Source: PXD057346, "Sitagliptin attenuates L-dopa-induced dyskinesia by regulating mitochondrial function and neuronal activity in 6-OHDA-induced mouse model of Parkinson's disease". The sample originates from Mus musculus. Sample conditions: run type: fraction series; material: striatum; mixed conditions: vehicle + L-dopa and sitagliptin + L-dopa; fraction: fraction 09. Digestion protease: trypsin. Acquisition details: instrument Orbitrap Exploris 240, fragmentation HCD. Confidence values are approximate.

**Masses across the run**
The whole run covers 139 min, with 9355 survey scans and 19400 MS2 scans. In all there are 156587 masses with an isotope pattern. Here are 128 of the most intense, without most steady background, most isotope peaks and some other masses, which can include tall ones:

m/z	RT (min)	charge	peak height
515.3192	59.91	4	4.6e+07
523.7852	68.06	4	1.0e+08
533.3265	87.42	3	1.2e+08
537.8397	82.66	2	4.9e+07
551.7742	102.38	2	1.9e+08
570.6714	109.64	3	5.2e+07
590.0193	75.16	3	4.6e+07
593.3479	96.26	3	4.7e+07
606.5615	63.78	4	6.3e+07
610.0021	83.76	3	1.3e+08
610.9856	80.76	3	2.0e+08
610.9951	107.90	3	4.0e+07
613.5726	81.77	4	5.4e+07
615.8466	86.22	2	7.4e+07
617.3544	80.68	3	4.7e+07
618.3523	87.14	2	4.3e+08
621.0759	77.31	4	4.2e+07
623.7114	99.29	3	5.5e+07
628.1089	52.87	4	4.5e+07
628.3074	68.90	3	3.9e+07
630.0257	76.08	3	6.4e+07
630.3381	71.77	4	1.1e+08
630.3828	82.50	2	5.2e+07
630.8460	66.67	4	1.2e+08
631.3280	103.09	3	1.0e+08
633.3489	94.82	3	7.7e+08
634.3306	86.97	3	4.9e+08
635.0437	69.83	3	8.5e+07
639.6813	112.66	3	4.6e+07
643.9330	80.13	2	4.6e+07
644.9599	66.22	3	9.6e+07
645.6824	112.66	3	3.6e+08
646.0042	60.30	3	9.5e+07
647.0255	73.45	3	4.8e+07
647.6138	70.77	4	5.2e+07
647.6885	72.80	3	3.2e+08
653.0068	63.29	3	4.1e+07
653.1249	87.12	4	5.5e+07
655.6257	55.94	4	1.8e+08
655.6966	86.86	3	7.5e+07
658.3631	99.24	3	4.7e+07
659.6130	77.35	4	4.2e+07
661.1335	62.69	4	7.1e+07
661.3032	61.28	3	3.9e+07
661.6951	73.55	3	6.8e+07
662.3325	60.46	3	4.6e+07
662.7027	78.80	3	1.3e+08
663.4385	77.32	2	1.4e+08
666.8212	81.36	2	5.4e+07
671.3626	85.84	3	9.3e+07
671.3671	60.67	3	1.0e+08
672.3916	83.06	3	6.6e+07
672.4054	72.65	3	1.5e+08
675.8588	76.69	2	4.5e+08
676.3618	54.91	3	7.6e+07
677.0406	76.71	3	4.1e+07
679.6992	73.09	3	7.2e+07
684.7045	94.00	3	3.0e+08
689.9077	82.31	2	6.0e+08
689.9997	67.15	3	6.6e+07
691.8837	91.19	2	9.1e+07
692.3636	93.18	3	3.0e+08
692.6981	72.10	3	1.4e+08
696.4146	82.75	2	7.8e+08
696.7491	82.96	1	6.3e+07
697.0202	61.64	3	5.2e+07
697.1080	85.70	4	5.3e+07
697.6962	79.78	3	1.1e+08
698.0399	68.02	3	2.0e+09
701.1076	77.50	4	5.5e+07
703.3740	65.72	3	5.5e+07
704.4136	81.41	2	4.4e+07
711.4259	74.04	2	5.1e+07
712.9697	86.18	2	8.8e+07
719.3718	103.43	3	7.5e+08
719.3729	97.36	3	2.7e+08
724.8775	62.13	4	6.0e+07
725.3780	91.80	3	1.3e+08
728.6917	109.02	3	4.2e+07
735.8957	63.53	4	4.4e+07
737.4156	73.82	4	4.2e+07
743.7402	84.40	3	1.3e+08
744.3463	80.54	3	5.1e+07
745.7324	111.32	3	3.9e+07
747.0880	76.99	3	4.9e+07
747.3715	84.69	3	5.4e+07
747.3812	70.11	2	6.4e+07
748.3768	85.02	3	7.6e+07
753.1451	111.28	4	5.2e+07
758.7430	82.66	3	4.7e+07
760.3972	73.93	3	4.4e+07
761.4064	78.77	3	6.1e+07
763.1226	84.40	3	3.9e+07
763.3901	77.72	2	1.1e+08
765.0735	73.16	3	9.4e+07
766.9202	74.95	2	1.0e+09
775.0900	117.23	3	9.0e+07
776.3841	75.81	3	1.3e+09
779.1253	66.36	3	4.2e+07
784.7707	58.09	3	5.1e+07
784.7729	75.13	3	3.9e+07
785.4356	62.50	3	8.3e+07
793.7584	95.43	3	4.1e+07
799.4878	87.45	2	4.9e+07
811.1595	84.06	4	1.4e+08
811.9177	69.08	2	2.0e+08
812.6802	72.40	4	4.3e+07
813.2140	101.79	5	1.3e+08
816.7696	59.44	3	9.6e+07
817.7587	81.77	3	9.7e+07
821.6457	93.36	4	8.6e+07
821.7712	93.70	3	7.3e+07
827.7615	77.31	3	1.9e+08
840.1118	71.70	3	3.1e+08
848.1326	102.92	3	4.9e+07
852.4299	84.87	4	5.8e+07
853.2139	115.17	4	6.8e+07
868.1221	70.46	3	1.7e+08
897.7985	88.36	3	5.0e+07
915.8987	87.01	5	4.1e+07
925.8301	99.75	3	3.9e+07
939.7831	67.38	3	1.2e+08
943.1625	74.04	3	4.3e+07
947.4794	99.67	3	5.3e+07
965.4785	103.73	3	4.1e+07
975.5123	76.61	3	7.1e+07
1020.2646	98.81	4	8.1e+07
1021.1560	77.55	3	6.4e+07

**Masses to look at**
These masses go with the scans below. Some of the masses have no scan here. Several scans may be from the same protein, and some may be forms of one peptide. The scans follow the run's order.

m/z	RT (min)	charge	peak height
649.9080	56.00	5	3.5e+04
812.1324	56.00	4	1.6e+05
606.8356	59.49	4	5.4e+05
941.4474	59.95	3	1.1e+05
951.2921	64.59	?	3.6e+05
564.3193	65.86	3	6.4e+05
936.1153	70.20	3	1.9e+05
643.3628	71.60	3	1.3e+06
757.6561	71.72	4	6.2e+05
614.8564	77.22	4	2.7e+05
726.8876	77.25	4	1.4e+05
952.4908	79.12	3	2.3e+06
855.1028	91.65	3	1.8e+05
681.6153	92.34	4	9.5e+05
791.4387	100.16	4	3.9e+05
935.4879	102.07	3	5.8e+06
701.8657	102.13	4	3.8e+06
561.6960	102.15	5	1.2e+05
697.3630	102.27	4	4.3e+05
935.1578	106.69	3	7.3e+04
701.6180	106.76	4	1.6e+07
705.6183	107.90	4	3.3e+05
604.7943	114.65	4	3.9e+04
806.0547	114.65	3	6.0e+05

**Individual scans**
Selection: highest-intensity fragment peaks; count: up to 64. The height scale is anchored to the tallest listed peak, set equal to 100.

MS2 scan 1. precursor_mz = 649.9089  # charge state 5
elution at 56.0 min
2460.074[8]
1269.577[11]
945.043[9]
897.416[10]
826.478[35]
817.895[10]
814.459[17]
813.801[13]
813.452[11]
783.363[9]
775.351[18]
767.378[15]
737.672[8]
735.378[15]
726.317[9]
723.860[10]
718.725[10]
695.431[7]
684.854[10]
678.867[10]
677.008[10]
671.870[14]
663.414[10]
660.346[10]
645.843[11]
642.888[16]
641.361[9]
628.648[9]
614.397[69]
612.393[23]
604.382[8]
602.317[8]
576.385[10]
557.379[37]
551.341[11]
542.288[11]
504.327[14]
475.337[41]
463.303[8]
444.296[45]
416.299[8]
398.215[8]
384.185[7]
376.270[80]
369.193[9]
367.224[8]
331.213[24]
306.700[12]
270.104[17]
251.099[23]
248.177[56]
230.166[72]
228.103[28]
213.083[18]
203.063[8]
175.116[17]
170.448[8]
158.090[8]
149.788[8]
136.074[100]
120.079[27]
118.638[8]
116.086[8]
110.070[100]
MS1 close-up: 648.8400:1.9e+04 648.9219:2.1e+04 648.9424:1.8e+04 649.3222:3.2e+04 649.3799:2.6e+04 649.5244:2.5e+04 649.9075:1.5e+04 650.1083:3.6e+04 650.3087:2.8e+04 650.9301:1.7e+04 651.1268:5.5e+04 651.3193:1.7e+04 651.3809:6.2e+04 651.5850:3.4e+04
Fragment ions: {"110.070": "H immonium", "136.074": "Y immonium", "376.270": "y1", "230.166": "cleaved tag", "614.397": "b4", "444.296": "b2", "475.337": "y2", "557.379": "b3", "826.478": "b6", "331.213": "b1", "251.099": "YS internal", "612.393": "y3", "213.083": "PD internal", "270.104": "GPD internal", "735.378": "y11-CH4SO^2", "767.378": "y11^2", "306.700": "y3^2", "897.416": "y13-H2O^2", "203.063": "SD internal", "416.299": "a2", "695.431": "y4-CH4SO"}
Top hit: [+229.1629]-TLLGPDYSDENDYTHTSYNAM[+15.9949]HVK[+229.1629]
Assignment confidence: 90%
From: Clavesin-1 (Clvs1, Q9D4C9)

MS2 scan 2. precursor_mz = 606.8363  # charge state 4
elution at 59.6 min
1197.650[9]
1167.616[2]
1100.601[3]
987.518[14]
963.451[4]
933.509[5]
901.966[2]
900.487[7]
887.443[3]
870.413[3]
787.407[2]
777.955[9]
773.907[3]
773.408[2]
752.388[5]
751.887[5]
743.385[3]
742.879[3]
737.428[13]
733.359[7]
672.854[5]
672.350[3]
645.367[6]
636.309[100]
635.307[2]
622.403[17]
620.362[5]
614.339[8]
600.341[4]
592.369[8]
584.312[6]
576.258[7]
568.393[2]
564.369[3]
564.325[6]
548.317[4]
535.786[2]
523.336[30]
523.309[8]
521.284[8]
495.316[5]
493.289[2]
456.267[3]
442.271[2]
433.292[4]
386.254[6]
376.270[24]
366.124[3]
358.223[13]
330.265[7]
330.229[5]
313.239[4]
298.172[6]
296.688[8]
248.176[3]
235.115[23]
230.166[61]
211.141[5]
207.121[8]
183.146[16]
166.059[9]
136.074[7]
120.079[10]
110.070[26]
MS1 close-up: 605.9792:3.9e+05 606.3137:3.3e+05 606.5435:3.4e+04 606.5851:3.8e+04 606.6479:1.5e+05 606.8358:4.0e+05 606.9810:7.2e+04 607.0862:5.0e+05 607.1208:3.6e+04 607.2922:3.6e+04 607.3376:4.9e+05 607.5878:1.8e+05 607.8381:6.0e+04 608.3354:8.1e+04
Fragment ions: {"636.309": "b3", "230.166": "cleaved tag", "523.336": "y2", "110.070": "H immonium", "376.270": "y1", "235.115": "PH internal", "622.403": "y3", "183.146": "PI-CO internal", "987.518": "y6", "737.428": "y4", "358.223": "b1", "120.079": "F immonium", "777.955": "y9^2", "1197.650": "y8", "592.369": "PHK[+229.1629] internal", "614.339": "b6^2", "521.284": "b2", "207.121": "PH-CO internal", "733.359": "b4", "136.074": "Y immonium", "900.487": "y5", "576.258": "PISYD internal", "298.172": "PIS internal", "211.141": "PI internal", "495.316": "HK[+229.1629] internal", "330.229": "a1", "366.124": "SYD internal", "1100.601": "y7", "870.413": "b5", "901.966": "b11^2", "568.393": "K[+229.1629]PI internal", "493.289": "a2"}
Top hit: [+229.1629]-QYDPHK[+229.1629]PISYDVFK[+229.1629]
Assignment confidence: 99%
From: Diacylglycerol kinase gamma (Dgkg, Q91WG7)

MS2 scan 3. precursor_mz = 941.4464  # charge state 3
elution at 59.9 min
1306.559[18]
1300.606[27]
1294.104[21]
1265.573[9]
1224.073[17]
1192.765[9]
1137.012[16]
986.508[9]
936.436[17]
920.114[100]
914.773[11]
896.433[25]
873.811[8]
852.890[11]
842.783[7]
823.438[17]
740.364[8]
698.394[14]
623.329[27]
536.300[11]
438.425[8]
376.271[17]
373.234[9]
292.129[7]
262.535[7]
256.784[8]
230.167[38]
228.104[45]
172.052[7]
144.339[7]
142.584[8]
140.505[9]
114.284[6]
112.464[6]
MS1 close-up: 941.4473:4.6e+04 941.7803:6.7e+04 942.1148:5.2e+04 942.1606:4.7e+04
Fragment ions: {"920.114": "precursor-CH4SO^3", "230.167": "cleaved tag", "623.329": "y3", "1306.559": "y8", "376.271": "y1", "823.438": "y5", "698.394": "b5-CH4SO", "852.890": "y11^2", "536.300": "y2", "986.508": "y6"}
Top hit: [+229.1629]-M[+15.9949]NLSAIQDREIC[+57.0215]C[+57.0215]YSISC[+57.0215]K[+229.1629]
Assignment confidence: 90%
From: ADP-ribosylation factor-like protein 8A (Arl8a, Q8VEH3) (or a close relative)

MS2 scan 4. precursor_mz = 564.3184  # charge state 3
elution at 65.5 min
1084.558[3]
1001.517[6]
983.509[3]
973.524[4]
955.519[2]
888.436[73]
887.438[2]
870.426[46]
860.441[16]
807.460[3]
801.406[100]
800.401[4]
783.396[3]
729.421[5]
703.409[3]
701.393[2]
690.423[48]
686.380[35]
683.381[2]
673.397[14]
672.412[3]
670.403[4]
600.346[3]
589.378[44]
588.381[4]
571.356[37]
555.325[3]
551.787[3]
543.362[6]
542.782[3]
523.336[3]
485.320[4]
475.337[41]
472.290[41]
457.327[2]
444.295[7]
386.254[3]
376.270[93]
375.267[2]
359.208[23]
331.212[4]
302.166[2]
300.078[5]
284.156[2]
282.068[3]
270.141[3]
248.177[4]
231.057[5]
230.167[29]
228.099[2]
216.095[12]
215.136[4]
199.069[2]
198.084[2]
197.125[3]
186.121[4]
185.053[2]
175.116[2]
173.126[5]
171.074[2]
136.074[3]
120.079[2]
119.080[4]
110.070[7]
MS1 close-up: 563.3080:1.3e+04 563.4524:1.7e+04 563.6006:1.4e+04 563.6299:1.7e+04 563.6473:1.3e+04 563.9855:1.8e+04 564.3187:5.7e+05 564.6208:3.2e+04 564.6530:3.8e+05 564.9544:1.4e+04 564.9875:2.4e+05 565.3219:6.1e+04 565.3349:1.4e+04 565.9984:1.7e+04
Fragment ions: {"801.406": "b5", "376.270": "y1", "888.436": "b6", "690.423": "y4", "870.426": "b6-H2O", "589.378": "y3", "475.337": "y2", "472.290": "b2", "571.356": "b3", "686.380": "b4", "230.167": "cleaved tag", "359.208": "b1", "860.441": "a6", "673.397": "y4-NH3", "216.095": "TN internal", "444.295": "a2", "543.362": "a3", "1001.517": "b7", "231.057": "DD internal", "973.524": "a7", "331.212": "a1", "215.136": "IT internal", "551.787": "y8-H2O^2", "1084.558": "b8-H2O", "983.509": "b7-H2O", "783.396": "b5-H2O", "197.125": "IT-H2O internal", "672.412": "y4-H2O", "284.156": "SIT-H2O internal", "457.327": "y2-H2O", "198.084": "TN-H2O internal", "302.166": "SIT internal"}
Top hit: [+229.1629]-ELVDDSITNVK[+229.1629]
Assignment confidence: 99%
From: Protein-L-isoaspartate(D-aspartate) O-methyltransferase (Pcmt1, P23506)

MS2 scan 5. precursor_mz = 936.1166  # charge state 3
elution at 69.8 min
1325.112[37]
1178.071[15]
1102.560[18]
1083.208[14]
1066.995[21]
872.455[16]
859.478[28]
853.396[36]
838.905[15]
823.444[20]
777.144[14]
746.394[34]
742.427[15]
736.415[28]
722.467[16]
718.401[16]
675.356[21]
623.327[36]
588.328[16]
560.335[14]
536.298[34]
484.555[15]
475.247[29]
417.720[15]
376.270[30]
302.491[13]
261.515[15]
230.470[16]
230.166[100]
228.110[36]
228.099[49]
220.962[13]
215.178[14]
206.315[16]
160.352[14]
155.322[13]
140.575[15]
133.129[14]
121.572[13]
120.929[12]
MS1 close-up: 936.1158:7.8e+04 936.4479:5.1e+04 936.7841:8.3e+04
Against scan 3, this peptide measures about 15.99 Da lighter. Shared peaks include scan 3's y1, y2, y3 and y5.
Fragment ions: {"230.166": "cleaved tag", "623.327": "y3", "536.298": "y2", "746.394": "b5", "376.270": "y1", "475.247": "b2", "736.415": "y4", "859.478": "b6", "675.356": "b4", "823.444": "y5", "1102.560": "b8", "718.401": "y4-H2O", "588.328": "b3", "560.335": "a3"}
Top hit: [+229.1629]-MNLSAIQDREIC[+57.0215]C[+57.0215]YSISC[+57.0215]K[+229.1629]
Assignment confidence: 99%
From: ADP-ribosylation factor-like protein 8A (Arl8a, Q8VEH3) (or a close relative)

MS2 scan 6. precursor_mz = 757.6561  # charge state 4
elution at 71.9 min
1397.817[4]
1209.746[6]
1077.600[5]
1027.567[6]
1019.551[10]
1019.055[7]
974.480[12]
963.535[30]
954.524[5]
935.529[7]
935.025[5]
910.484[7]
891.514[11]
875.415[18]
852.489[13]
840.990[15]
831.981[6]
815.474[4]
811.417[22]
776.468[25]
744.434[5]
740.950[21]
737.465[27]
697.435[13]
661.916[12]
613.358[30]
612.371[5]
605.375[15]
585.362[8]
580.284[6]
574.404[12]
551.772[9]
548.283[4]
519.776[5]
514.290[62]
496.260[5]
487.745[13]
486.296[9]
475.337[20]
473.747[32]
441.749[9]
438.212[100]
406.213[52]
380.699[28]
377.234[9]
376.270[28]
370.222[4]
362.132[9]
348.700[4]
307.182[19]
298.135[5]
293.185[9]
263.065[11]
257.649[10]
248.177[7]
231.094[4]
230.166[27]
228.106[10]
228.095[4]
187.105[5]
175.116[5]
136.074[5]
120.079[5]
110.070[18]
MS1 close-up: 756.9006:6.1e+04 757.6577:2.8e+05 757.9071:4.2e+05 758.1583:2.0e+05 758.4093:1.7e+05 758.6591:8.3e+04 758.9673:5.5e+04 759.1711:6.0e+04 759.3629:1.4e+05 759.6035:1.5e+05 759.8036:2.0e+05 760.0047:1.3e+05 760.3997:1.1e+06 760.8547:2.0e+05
Fragment ions: {"438.212": "b5^2", "514.290": "b2", "613.358": "b3", "963.535": "y14^2", "376.270": "y1", "380.699": "b4^2", "230.166": "cleaved tag", "737.465": "y4", "776.468": "y10^2", "811.417": "b5-CH4SO", "740.950": "y9^2", "475.337": "y2", "307.182": "b3^2", "110.070": "H immonium", "875.415": "b5", "605.375": "y6^2", "840.990": "y11^2", "487.745": "b6^2", "852.489": "y5", "697.435": "y8^2", "574.404": "y3", "661.916": "y7^2", "974.480": "b6", "891.514": "y12^2", "263.065": "M[+15.9949]D internal", "1019.551": "y15-NH3^2 iso1", "257.649": "b2^2", "362.132": "VM[+15.9949]D internal", "486.296": "a2", "551.772": "b7^2", "377.234": "b1", "585.362": "a3", "935.529": "y13^2 iso1", "1019.055": "y15-NH3^2", "910.484": "b6-CH4SO", "831.981": "y11-H2O^2", "580.284": "b8^2", "1209.746": "y6", "1027.567": "y15^2", "120.079": "F immonium", "935.025": "y13^2", "954.524": "y14-H2O^2", "136.074": "Y immonium", "231.094": "TE internal"}
Top hit: [+229.1629]-FHVM[+15.9949]DVQGSTEASAIK[+229.1629]DYVVK[+229.1629]
Assignment confidence: 99%
From: Protein disulfide-isomerase A4 (Pdia4, P08003)

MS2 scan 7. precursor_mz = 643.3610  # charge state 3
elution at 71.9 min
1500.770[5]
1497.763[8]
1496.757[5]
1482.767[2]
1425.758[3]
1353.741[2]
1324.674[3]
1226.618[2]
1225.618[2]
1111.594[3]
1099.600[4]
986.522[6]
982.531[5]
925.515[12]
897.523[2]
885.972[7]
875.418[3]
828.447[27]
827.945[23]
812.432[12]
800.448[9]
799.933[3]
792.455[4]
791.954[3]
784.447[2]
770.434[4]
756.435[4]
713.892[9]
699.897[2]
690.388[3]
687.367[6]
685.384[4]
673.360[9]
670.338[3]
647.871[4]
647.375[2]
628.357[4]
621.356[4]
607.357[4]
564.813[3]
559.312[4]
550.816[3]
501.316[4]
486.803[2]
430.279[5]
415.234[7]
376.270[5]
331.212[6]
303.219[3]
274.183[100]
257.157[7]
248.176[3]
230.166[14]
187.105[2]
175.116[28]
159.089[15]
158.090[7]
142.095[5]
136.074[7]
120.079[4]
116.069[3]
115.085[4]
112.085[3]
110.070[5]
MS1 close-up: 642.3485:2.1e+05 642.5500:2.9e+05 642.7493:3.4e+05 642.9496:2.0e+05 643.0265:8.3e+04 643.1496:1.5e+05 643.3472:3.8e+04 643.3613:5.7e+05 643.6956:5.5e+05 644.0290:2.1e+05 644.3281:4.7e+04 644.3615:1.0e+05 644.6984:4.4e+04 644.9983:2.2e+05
Fragment ions: {"274.183": "y2", "175.116": "y1", "828.447": "b13^2 iso1", "827.945": "b13^2", "159.089": "W immonium", "230.166": "cleaved tag", "812.432": "b6-NH3", "925.515": "b7-NH3", "800.448": "y7", "713.892": "b11^2", "673.360": "b5", "415.234": "b6^2", "257.157": "y2-NH3", "158.090": "y1-NH3", "331.212": "b1", "687.367": "y6", "986.522": "y8", "430.279": "b2", "501.316": "b3", "770.434": "b12^2", "559.312": "y5", "685.384": "b10^2", "621.356": "b9^2", "628.357": "y10^2", "1099.600": "y9", "670.338": "y6-NH3", "564.813": "b8^2", "1111.594": "b8-NH3", "112.085": "R-NH3 immonium", "303.219": "a1"}
Top hit: [+229.1629]-TVAGDRLWLQGIDVR
Assignment confidence: 99%
From: Receptor-type tyrosine-protein phosphatase mu (Ptprm, P28828)

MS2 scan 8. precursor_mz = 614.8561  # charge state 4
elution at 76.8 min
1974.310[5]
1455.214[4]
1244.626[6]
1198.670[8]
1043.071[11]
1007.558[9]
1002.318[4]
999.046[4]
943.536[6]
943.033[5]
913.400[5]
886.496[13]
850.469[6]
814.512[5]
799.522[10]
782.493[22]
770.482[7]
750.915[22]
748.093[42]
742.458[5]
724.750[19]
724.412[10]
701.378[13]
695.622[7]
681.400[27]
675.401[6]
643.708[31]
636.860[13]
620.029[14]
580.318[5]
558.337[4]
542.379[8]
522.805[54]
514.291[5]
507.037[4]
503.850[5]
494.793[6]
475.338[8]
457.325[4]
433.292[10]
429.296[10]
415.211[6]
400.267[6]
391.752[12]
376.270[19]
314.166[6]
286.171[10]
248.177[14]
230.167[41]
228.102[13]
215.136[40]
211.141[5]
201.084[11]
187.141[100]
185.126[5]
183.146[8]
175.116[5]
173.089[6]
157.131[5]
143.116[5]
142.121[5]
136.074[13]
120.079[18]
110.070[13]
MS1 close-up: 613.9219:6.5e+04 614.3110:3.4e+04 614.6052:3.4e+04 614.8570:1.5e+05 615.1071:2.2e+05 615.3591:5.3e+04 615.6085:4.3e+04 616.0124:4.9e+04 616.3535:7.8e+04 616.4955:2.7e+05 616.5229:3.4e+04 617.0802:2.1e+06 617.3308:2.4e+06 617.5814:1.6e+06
Fragment ions: {"187.141": "a2", "522.805": "y7^2", "748.093": "y16^3", "230.167": "cleaved tag", "215.136": "b2", "643.708": "y13^3", "681.400": "y14^3", "782.493": "y5-NH3", "750.915": "y11^2", "724.750": "y15^3 iso1", "376.270": "y1", "620.029": "y12^3", "701.378": "y10^2", "636.860": "y9^2", "391.752": "y5-NH3^2", "201.084": "AE internal", "286.171": "b3", "429.296": "AK[+229.1629] internal", "724.412": "y15^3", "799.522": "y5", "433.292": "y2", "183.146": "PL-CO internal", "542.379": "IAK[+229.1629] internal", "314.166": "LAE internal", "173.089": "AE-CO internal", "415.211": "b4", "400.267": "y5^2", "157.131": "LA-CO internal", "514.291": "y7-NH3^2", "580.318": "y8^2", "185.126": "LA internal", "211.141": "PL internal", "457.325": "K[+229.1629]V internal"}
Top hit: TLAEIAK[+229.1629]VELDNMPLRGK[+229.1629]
Assignment confidence: 99%
From: Non-POU domain-containing octamer-binding protein (Nono, Q99K48)

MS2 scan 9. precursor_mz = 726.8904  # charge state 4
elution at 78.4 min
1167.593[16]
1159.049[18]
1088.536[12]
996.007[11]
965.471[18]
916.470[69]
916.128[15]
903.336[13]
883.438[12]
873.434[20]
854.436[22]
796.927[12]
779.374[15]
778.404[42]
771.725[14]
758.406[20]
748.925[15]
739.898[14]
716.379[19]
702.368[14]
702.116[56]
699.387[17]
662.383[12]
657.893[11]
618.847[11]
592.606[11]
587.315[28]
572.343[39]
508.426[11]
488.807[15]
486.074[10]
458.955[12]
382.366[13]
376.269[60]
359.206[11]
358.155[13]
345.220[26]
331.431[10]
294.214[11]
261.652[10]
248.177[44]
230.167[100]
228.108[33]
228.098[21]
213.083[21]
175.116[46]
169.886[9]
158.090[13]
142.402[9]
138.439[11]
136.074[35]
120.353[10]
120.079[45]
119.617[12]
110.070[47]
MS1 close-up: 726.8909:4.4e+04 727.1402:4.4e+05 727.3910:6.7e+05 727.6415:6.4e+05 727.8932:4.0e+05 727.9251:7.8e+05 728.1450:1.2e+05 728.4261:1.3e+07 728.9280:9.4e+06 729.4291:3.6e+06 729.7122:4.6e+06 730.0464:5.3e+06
Fragment ions: {"230.167": "cleaved tag", "175.116": "y1", "120.079": "F immonium", "778.404": "b16^3", "572.343": "y5", "345.220": "y3", "873.434": "y8", "758.406": "y7", "716.379": "b14^3", "488.807": "b4^2", "739.898": "b8^2", "158.090": "y1-NH3", "618.847": "b6^2"}
Top hit: [+229.1629]-IK[+229.1629]FEMEQNLRQGVDADINGLR
Assignment confidence: 90%
From: Keratin, type I cytoskeletal 9 (KRT9, P35527, Homo sapiens) (or a close relative), a common contaminant

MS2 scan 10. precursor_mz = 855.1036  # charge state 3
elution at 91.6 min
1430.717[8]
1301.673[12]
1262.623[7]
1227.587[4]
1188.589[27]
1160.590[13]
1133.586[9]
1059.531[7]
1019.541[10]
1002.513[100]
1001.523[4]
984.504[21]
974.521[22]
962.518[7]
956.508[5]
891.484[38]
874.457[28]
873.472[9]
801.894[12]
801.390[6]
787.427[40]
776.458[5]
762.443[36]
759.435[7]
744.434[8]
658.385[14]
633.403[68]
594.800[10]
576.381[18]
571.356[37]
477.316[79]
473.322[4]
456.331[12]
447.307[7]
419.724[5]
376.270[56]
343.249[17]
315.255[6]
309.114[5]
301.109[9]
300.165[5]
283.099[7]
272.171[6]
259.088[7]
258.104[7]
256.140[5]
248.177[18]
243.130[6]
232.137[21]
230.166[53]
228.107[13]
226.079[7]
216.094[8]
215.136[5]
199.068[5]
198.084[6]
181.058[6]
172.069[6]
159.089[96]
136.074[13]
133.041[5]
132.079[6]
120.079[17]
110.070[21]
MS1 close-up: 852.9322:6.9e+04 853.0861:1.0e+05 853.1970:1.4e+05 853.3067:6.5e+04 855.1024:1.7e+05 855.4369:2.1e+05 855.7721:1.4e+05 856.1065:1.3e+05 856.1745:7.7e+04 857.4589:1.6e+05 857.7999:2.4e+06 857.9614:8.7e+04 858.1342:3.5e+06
Fragment ions: {"1002.513": "b7", "159.089": "W immonium", "477.316": "y2", "633.403": "y4", "376.270": "y1", "230.166": "cleaved tag", "787.427": "b5", "891.484": "y6", "571.356": "b3", "762.443": "y5", "874.457": "b6", "1188.589": "b8", "974.521": "a7", "984.504": "b7-H2O", "576.381": "y3", "343.249": "b1", "658.385": "b4", "1160.590": "a8", "1301.673": "b9", "456.331": "b2", "1019.541": "y8", "1133.586": "y9", "301.109": "ENG internal", "873.472": "y6-H2O", "216.094": "SQ internal", "1430.717": "b10", "744.434": "y5-H2O", "962.518": "y7", "759.435": "a5", "1262.623": "y10", "283.099": "ENG-H2O internal", "258.104": "GAE internal", "259.088": "EE internal", "315.255": "a1", "172.069": "NG internal", "272.171": "WL-CO internal", "243.130": "LE internal", "198.084": "SQ-H2O internal", "215.136": "LE-CO internal", "300.165": "WL internal", "1001.523": "y8-H2O"}
Top hit: [+229.1629]-LLDSESQWLENGAEEGVTK[+229.1629]
Assignment confidence: 99%
From: Palmitoyltransferase ZDHHC20 (Zdhhc20, Q5Y5T1)

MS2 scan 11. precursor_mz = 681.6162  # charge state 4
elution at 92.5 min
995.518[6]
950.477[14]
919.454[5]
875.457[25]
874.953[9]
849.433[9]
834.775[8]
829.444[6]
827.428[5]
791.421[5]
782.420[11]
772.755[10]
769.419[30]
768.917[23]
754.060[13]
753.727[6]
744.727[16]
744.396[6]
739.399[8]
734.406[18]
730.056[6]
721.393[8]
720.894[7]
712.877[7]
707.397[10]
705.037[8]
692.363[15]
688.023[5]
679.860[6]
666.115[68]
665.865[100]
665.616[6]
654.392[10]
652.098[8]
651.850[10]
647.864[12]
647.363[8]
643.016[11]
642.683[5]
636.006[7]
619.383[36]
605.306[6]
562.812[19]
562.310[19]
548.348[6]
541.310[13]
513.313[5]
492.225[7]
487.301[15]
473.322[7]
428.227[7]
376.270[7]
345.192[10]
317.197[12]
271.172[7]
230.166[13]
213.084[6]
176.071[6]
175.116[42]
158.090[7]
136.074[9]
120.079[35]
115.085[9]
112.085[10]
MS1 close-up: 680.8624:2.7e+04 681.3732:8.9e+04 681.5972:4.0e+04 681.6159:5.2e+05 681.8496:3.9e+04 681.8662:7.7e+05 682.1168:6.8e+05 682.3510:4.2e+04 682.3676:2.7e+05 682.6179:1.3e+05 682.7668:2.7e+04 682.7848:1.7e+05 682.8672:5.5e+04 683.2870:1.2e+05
Fragment ions: {"175.116": "y1", "619.383": "y5", "120.079": "F immonium", "769.419": "y13^2 iso1", "768.917": "y13^2", "734.406": "y6", "950.477": "y8", "541.310": "b3-CH4SO", "230.166": "cleaved tag", "317.197": "a1", "654.392": "b4-CH4SO", "112.085": "R-NH3 immonium", "345.192": "b1", "849.433": "y7", "874.953": "y15^2", "271.172": "y2-NH3", "158.090": "y1-NH3", "492.225": "b2", "428.227": "b2-CH4SO", "995.518": "b15^2", "605.306": "b3", "548.348": "y4", "665.616": "precursor-CH4SO^4"}
Top hit: [+229.1629]-DM[+15.9949]IITRPDIGFLRTDDAFILR
Assignment confidence: 99%
From: Clavesin-1 (Clvs1, Q9D4C9)

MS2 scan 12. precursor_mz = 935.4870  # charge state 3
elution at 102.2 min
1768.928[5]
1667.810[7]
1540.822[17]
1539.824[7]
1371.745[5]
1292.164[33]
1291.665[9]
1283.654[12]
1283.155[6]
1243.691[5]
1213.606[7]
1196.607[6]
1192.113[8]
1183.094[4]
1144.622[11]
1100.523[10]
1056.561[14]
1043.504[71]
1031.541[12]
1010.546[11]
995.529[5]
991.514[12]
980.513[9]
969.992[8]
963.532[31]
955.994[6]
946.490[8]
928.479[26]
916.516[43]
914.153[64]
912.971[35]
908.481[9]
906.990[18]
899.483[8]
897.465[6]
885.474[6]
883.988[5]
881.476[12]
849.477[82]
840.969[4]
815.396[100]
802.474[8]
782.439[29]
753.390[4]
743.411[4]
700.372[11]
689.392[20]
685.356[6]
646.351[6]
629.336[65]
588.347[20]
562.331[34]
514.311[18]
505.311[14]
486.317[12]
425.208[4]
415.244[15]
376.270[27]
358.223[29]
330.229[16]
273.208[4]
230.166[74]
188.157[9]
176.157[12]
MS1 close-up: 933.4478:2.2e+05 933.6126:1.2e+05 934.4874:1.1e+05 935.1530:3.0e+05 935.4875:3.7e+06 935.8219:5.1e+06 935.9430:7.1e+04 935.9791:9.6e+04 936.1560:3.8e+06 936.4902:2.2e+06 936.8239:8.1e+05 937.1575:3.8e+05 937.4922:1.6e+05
Fragment ions: {"815.396": "b6", "849.477": "y13-CH4SO^2", "230.166": "cleaved tag", "1043.504": "b8", "629.336": "b4", "914.153": "precursor-CH4SO^3", "916.516": "y6-CH4SO", "912.971": "b15^2", "963.532": "y15-CH4SO^2", "358.223": "b1", "376.270": "y1", "928.479": "b7", "689.392": "y4-CH4SO", "588.347": "y3-CH4SO", "514.311": "b3", "330.229": "a1", "415.244": "b2", "505.311": "y2", "1031.541": "y7-CH4SO", "486.317": "a3", "881.476": "y13^2", "1144.622": "y8-CH4SO", "700.372": "b5", "1100.523": "b9", "980.513": "y6", "969.992": "b16^2", "802.474": "y5-CH4SO", "1213.606": "b10", "685.356": "b11^2", "1243.691": "y9-CH4SO", "1371.745": "y10-CH4SO", "995.529": "y15^2", "753.390": "y4"}
Top hit: [+229.1629]-QGVDADIN[+0.9840]GLRQVLDNLTM[+15.9949]EK[+229.1629]
Assignment confidence: 99%
From: Keratin, type I cytoskeletal 9 (KRT9, P35527, Homo sapiens) (or a close relative), a common contaminant

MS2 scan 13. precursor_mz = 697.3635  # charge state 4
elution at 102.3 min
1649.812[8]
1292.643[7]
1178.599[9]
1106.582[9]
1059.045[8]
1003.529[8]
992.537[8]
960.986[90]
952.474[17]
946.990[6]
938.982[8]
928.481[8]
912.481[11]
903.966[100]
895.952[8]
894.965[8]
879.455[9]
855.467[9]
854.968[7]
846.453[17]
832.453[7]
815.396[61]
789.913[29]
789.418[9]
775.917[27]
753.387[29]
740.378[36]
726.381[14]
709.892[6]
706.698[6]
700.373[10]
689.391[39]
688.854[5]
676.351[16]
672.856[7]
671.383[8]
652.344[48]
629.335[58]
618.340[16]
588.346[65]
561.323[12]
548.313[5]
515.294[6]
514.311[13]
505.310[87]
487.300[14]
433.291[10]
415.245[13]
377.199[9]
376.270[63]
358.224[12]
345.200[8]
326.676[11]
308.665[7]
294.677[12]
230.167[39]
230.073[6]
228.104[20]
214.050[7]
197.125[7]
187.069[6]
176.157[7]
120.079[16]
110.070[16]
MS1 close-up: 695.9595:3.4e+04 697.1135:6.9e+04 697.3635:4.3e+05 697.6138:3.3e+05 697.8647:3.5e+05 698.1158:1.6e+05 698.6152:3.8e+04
Fragment ions: none
Top hit: no reliable match

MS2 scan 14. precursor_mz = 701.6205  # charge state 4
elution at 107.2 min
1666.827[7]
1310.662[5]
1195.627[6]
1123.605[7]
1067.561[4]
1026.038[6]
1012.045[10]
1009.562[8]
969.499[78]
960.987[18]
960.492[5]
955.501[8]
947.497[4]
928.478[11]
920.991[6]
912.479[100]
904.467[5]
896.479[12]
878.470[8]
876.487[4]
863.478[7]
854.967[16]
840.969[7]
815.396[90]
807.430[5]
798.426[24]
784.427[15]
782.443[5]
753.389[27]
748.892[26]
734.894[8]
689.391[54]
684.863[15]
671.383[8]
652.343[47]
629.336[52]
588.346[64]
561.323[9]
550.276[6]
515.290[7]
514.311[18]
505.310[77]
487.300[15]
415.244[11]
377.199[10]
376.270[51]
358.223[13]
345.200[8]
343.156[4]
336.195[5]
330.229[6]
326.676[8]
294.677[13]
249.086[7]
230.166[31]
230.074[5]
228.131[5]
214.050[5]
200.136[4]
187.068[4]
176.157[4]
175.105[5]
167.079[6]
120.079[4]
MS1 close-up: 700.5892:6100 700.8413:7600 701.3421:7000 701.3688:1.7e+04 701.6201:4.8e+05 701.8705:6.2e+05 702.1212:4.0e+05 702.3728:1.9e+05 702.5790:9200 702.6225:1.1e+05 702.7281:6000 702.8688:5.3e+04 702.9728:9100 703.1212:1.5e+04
Against scan 12, this peptide measures about 0.99 Da lighter. Recurring here: scan 12's b2, b3, b4, b6, b7, y1, y2 and y4. Shifted by that mass, divided by the ion's charge: that scan's b11^2 to 684.863, b15^2 to 912.479, b16^2 to 969.499.
Fragment ions: {"912.479": "b15^2", "815.396": "b6", "969.499": "b16^2", "505.310": "y2", "588.346": "y3-CH4SO", "689.391": "y4-CH4SO", "629.336": "b4", "376.270": "y1", "652.343": "y3", "230.166": "cleaved tag", "753.389": "y4", "748.892": "b12^2", "798.426": "b13^2", "514.311": "b3", "960.987": "b16-NH3^2", "854.967": "b14^2", "684.863": "b11^2", "487.300": "y2-H2O", "358.223": "b1", "294.677": "y3-CH4SO^2", "928.478": "b7", "415.244": "b2", "377.199": "y4^2", "345.200": "y4-CH4SO^2", "326.676": "y3^2", "249.086": "TM[+15.9949] internal", "1026.038": "b17^2", "330.229": "a1", "228.131": "IN internal", "960.492": "b16-H2O^2", "230.074": "DN internal", "187.068": "DA internal", "200.136": "IN-CO internal", "1067.561": "b18-H2O^2", "343.156": "DIN internal"}
Top hit: [+229.1629]-QGVDADINGLRQVLDNLTM[+15.9949]EK[+229.1629]
Assignment confidence: 99%
From: Keratin, type I cytoskeletal 9 (KRT9, P35527, Homo sapiens) (or a close relative), a common contaminant

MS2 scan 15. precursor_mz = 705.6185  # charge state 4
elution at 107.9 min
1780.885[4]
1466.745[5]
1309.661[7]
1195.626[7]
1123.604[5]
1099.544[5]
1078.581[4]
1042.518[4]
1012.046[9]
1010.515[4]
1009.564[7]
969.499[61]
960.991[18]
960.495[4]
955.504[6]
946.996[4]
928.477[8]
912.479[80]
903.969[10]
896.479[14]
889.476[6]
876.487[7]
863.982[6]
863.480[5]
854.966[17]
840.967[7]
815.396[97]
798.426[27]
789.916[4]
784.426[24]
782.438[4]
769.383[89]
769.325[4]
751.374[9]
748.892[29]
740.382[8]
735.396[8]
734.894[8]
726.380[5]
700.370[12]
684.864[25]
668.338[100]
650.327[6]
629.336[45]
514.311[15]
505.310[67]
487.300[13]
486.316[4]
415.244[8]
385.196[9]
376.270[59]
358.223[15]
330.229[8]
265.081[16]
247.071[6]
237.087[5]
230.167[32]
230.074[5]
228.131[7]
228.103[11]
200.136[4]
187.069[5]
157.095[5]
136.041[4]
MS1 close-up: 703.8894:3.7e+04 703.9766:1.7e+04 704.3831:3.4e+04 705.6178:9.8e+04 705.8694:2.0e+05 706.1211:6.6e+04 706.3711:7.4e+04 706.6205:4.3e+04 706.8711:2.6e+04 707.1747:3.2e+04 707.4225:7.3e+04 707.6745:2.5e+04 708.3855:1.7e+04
Compared with scan 14, this peptide measures about 15.99 Da heavier. Recurring here: scan 14's b11^2, b12^2, b13^2, b14^2, b15^2, b16^2, y1 and y2. Shifted by that mass, divided by the ion's charge: scan 14's y3 to 668.338, y4 to 769.383, y4^2 to 385.196.
Fragment ions: {"668.338": "y3", "815.396": "b6", "769.383": "y4", "912.479": "b15^2", "505.310": "y2", "969.499": "b16^2", "376.270": "y1", "629.336": "b4", "230.167": "cleaved tag", "748.892": "b12^2", "798.426": "b13^2", "684.864": "b11^2", "960.991": "b16-NH3^2", "854.966": "b14^2", "265.081": "TM[+31.9898] internal", "358.223": "b1", "514.311": "b3", "487.300": "y2-H2O", "700.370": "b5", "903.969": "b15-NH3^2", "385.196": "y4^2", "751.374": "y4-H2O", "415.244": "b2", "740.382": "b12-NH3^2", "330.229": "a1", "928.477": "b7", "228.131": "IN internal", "650.327": "y3-H2O", "247.071": "TM[+31.9898]-H2O internal", "889.476": "y13^2", "157.095": "GV internal", "230.074": "DN internal", "1099.544": "b9", "237.087": "TM[+31.9898]-CO internal", "187.069": "DA internal", "960.495": "b16-H2O^2", "789.916": "b13-NH3^2", "1042.518": "b8", "486.316": "a3", "200.136": "IN-CO internal"}
Top hit: [+229.1629]-QGVDADINGLRQVLDNLTM[+31.9898]EK[+229.1629]
Assignment confidence: 90%
From: Keratin, type I cytoskeletal 9 (KRT9, P35527, Homo sapiens) (or a close relative), a common contaminant

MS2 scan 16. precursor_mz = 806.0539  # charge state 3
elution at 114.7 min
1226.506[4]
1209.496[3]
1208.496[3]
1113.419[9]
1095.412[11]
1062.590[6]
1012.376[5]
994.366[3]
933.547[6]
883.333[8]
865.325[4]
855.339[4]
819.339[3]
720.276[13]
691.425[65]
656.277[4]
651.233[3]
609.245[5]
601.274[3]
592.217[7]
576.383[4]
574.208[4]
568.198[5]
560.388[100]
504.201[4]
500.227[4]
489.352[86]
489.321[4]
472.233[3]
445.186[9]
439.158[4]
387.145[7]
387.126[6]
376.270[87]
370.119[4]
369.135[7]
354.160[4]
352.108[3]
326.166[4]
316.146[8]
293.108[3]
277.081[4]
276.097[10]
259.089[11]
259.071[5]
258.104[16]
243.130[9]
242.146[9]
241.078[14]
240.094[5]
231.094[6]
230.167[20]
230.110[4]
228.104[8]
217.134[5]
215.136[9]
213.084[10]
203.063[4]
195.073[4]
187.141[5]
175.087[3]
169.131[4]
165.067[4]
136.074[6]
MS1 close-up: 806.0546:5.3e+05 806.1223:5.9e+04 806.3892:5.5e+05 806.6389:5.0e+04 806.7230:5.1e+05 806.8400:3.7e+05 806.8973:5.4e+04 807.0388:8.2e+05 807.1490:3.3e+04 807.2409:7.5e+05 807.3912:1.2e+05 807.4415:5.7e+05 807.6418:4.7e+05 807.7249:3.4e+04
Fragment ions: {"560.388": "y3", "376.270": "y1", "489.352": "y2", "691.425": "y4", "230.167": "cleaved tag", "258.104": "QE internal", "241.078": "EE-H2O internal", "720.276": "b6", "1095.412": "b9-H2O", "259.089": "EE internal", "276.097": "M[+15.9949]Q internal", "213.084": "ET-H2O internal", "445.186": "b4", "215.136": "TL internal", "1113.419": "b9", "242.146": "LQ internal", "243.130": "LE internal", "883.333": "b7", "316.146": "b3", "592.217": "b5", "369.135": "QEE-H2O internal", "387.145": "QEE internal", "136.074": "Y immonium", "231.094": "ET internal", "1062.590": "y7", "933.547": "y6", "568.198": "EM[+15.9949]QY internal", "187.141": "TL-CO internal", "1012.376": "b8", "259.071": "EM[+15.9949]-H2O internal", "240.094": "QE-H2O internal", "656.277": "b6-CH4SO", "230.110": "QE-CO internal", "277.081": "EM[+15.9949] internal", "203.063": "b2", "439.158": "M[+15.9949]QY internal", "1226.506": "b10", "574.208": "b5-H2O", "500.227": "LQEE internal", "865.325": "b7-H2O", "855.339": "a7", "293.108": "YE internal", "472.233": "ETLQ internal", "994.366": "b8-H2O", "1209.496": "b10-H2O iso1", "819.339": "b7-CH4SO", "1208.496": "b10-H2O"}
Top hit: SDLEM[+15.9949]QYETLQEELMALK[+229.1629]
Assignment confidence: 99%
From: Keratin, type I cytoskeletal 9 (KRT9, P35527, Homo sapiens) (or a close relative), a common contaminant

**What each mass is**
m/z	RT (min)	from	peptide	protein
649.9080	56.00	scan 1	[+229.1629]-TLLGPDYSDENDYTHTSYNAM[+15.9949]HVK[+229.1629]	Clvs1
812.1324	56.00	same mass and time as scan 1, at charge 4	[+229.1629]-TLLGPDYSDENDYTHTSYNAM[+15.9949]HVK[+229.1629]	Clvs1
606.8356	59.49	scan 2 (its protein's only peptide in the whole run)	[+229.1629]-QYDPHK[+229.1629]PISYDVFK[+229.1629]	Dgkg (rests on one peptide)
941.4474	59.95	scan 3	[+229.1629]-M[+15.9949]NLSAIQDREIC[+57.0215]C[+57.0215]YSISC[+57.0215]K[+229.1629]	Arl8a (or a close relative)
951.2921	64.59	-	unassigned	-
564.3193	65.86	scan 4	[+229.1629]-ELVDDSITNVK[+229.1629]	Pcmt1
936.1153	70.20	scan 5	[+229.1629]-MNLSAIQDREIC[+57.0215]C[+57.0215]YSISC[+57.0215]K[+229.1629]	Arl8a (or a close relative)
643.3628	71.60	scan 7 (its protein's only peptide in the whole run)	[+229.1629]-TVAGDRLWLQGIDVR	Ptprm (rests on one peptide)
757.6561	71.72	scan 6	[+229.1629]-FHVM[+15.9949]DVQGSTEASAIK[+229.1629]DYVVK[+229.1629]	Pdia4
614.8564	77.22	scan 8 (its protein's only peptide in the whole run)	TLAEIAK[+229.1629]VELDNMPLRGK[+229.1629]	Nono (rests on one peptide)
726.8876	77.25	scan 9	[+229.1629]-IK[+229.1629]FEMEQNLRQGVDADINGLR	KRT9 of Homo sapiens (or a close relative), a contaminant
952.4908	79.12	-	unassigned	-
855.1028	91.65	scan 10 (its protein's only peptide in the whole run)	[+229.1629]-LLDSESQWLENGAEEGVTK[+229.1629]	Zdhhc20 (rests on one peptide)
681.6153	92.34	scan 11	[+229.1629]-DM[+15.9949]IITRPDIGFLRTDDAFILR	Clvs1
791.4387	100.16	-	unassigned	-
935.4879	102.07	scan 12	[+229.1629]-QGVDADIN[+0.9840]GLRQVLDNLTM[+15.9949]EK[+229.1629]	KRT9 of Homo sapiens (or a close relative), a contaminant
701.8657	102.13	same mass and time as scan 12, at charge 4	[+229.1629]-QGVDADIN[+0.9840]GLRQVLDNLTM[+15.9949]EK[+229.1629]	KRT9 of Homo sapiens (or a close relative), a contaminant
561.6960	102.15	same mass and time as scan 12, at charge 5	[+229.1629]-QGVDADIN[+0.9840]GLRQVLDNLTM[+15.9949]EK[+229.1629]	KRT9 of Homo sapiens (or a close relative), a contaminant
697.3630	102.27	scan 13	unassigned	-
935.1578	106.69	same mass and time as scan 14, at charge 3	[+229.1629]-QGVDADINGLRQVLDNLTM[+15.9949]EK[+229.1629]	KRT9 of Homo sapiens (or a close relative), a contaminant
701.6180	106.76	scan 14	[+229.1629]-QGVDADINGLRQVLDNLTM[+15.9949]EK[+229.1629]	KRT9 of Homo sapiens (or a close relative), a contaminant
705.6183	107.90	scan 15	[+229.1629]-QGVDADINGLRQVLDNLTM[+31.9898]EK[+229.1629]	KRT9 of Homo sapiens (or a close relative), a contaminant
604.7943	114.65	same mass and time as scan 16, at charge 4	SDLEM[+15.9949]QYETLQEELMALK[+229.1629]	KRT9 of Homo sapiens (or a close relative), a contaminant
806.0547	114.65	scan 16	SDLEM[+15.9949]QYETLQEELMALK[+229.1629]	KRT9 of Homo sapiens (or a close relative), a contaminant

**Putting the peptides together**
- Scans 1 and 11: 2 peptides of Clavesin-1 (Clvs1, Q9D4C9). These scans cover residues 58-78 and 286-309 of its 354 residues.
- Scans 9, 12, 14, 15 and 16: 3 peptides of Keratin, type I cytoskeletal 9 (KRT9, P35527, Homo sapiens), a common contaminant. These scans cover residues 241-289 of its 623 residues.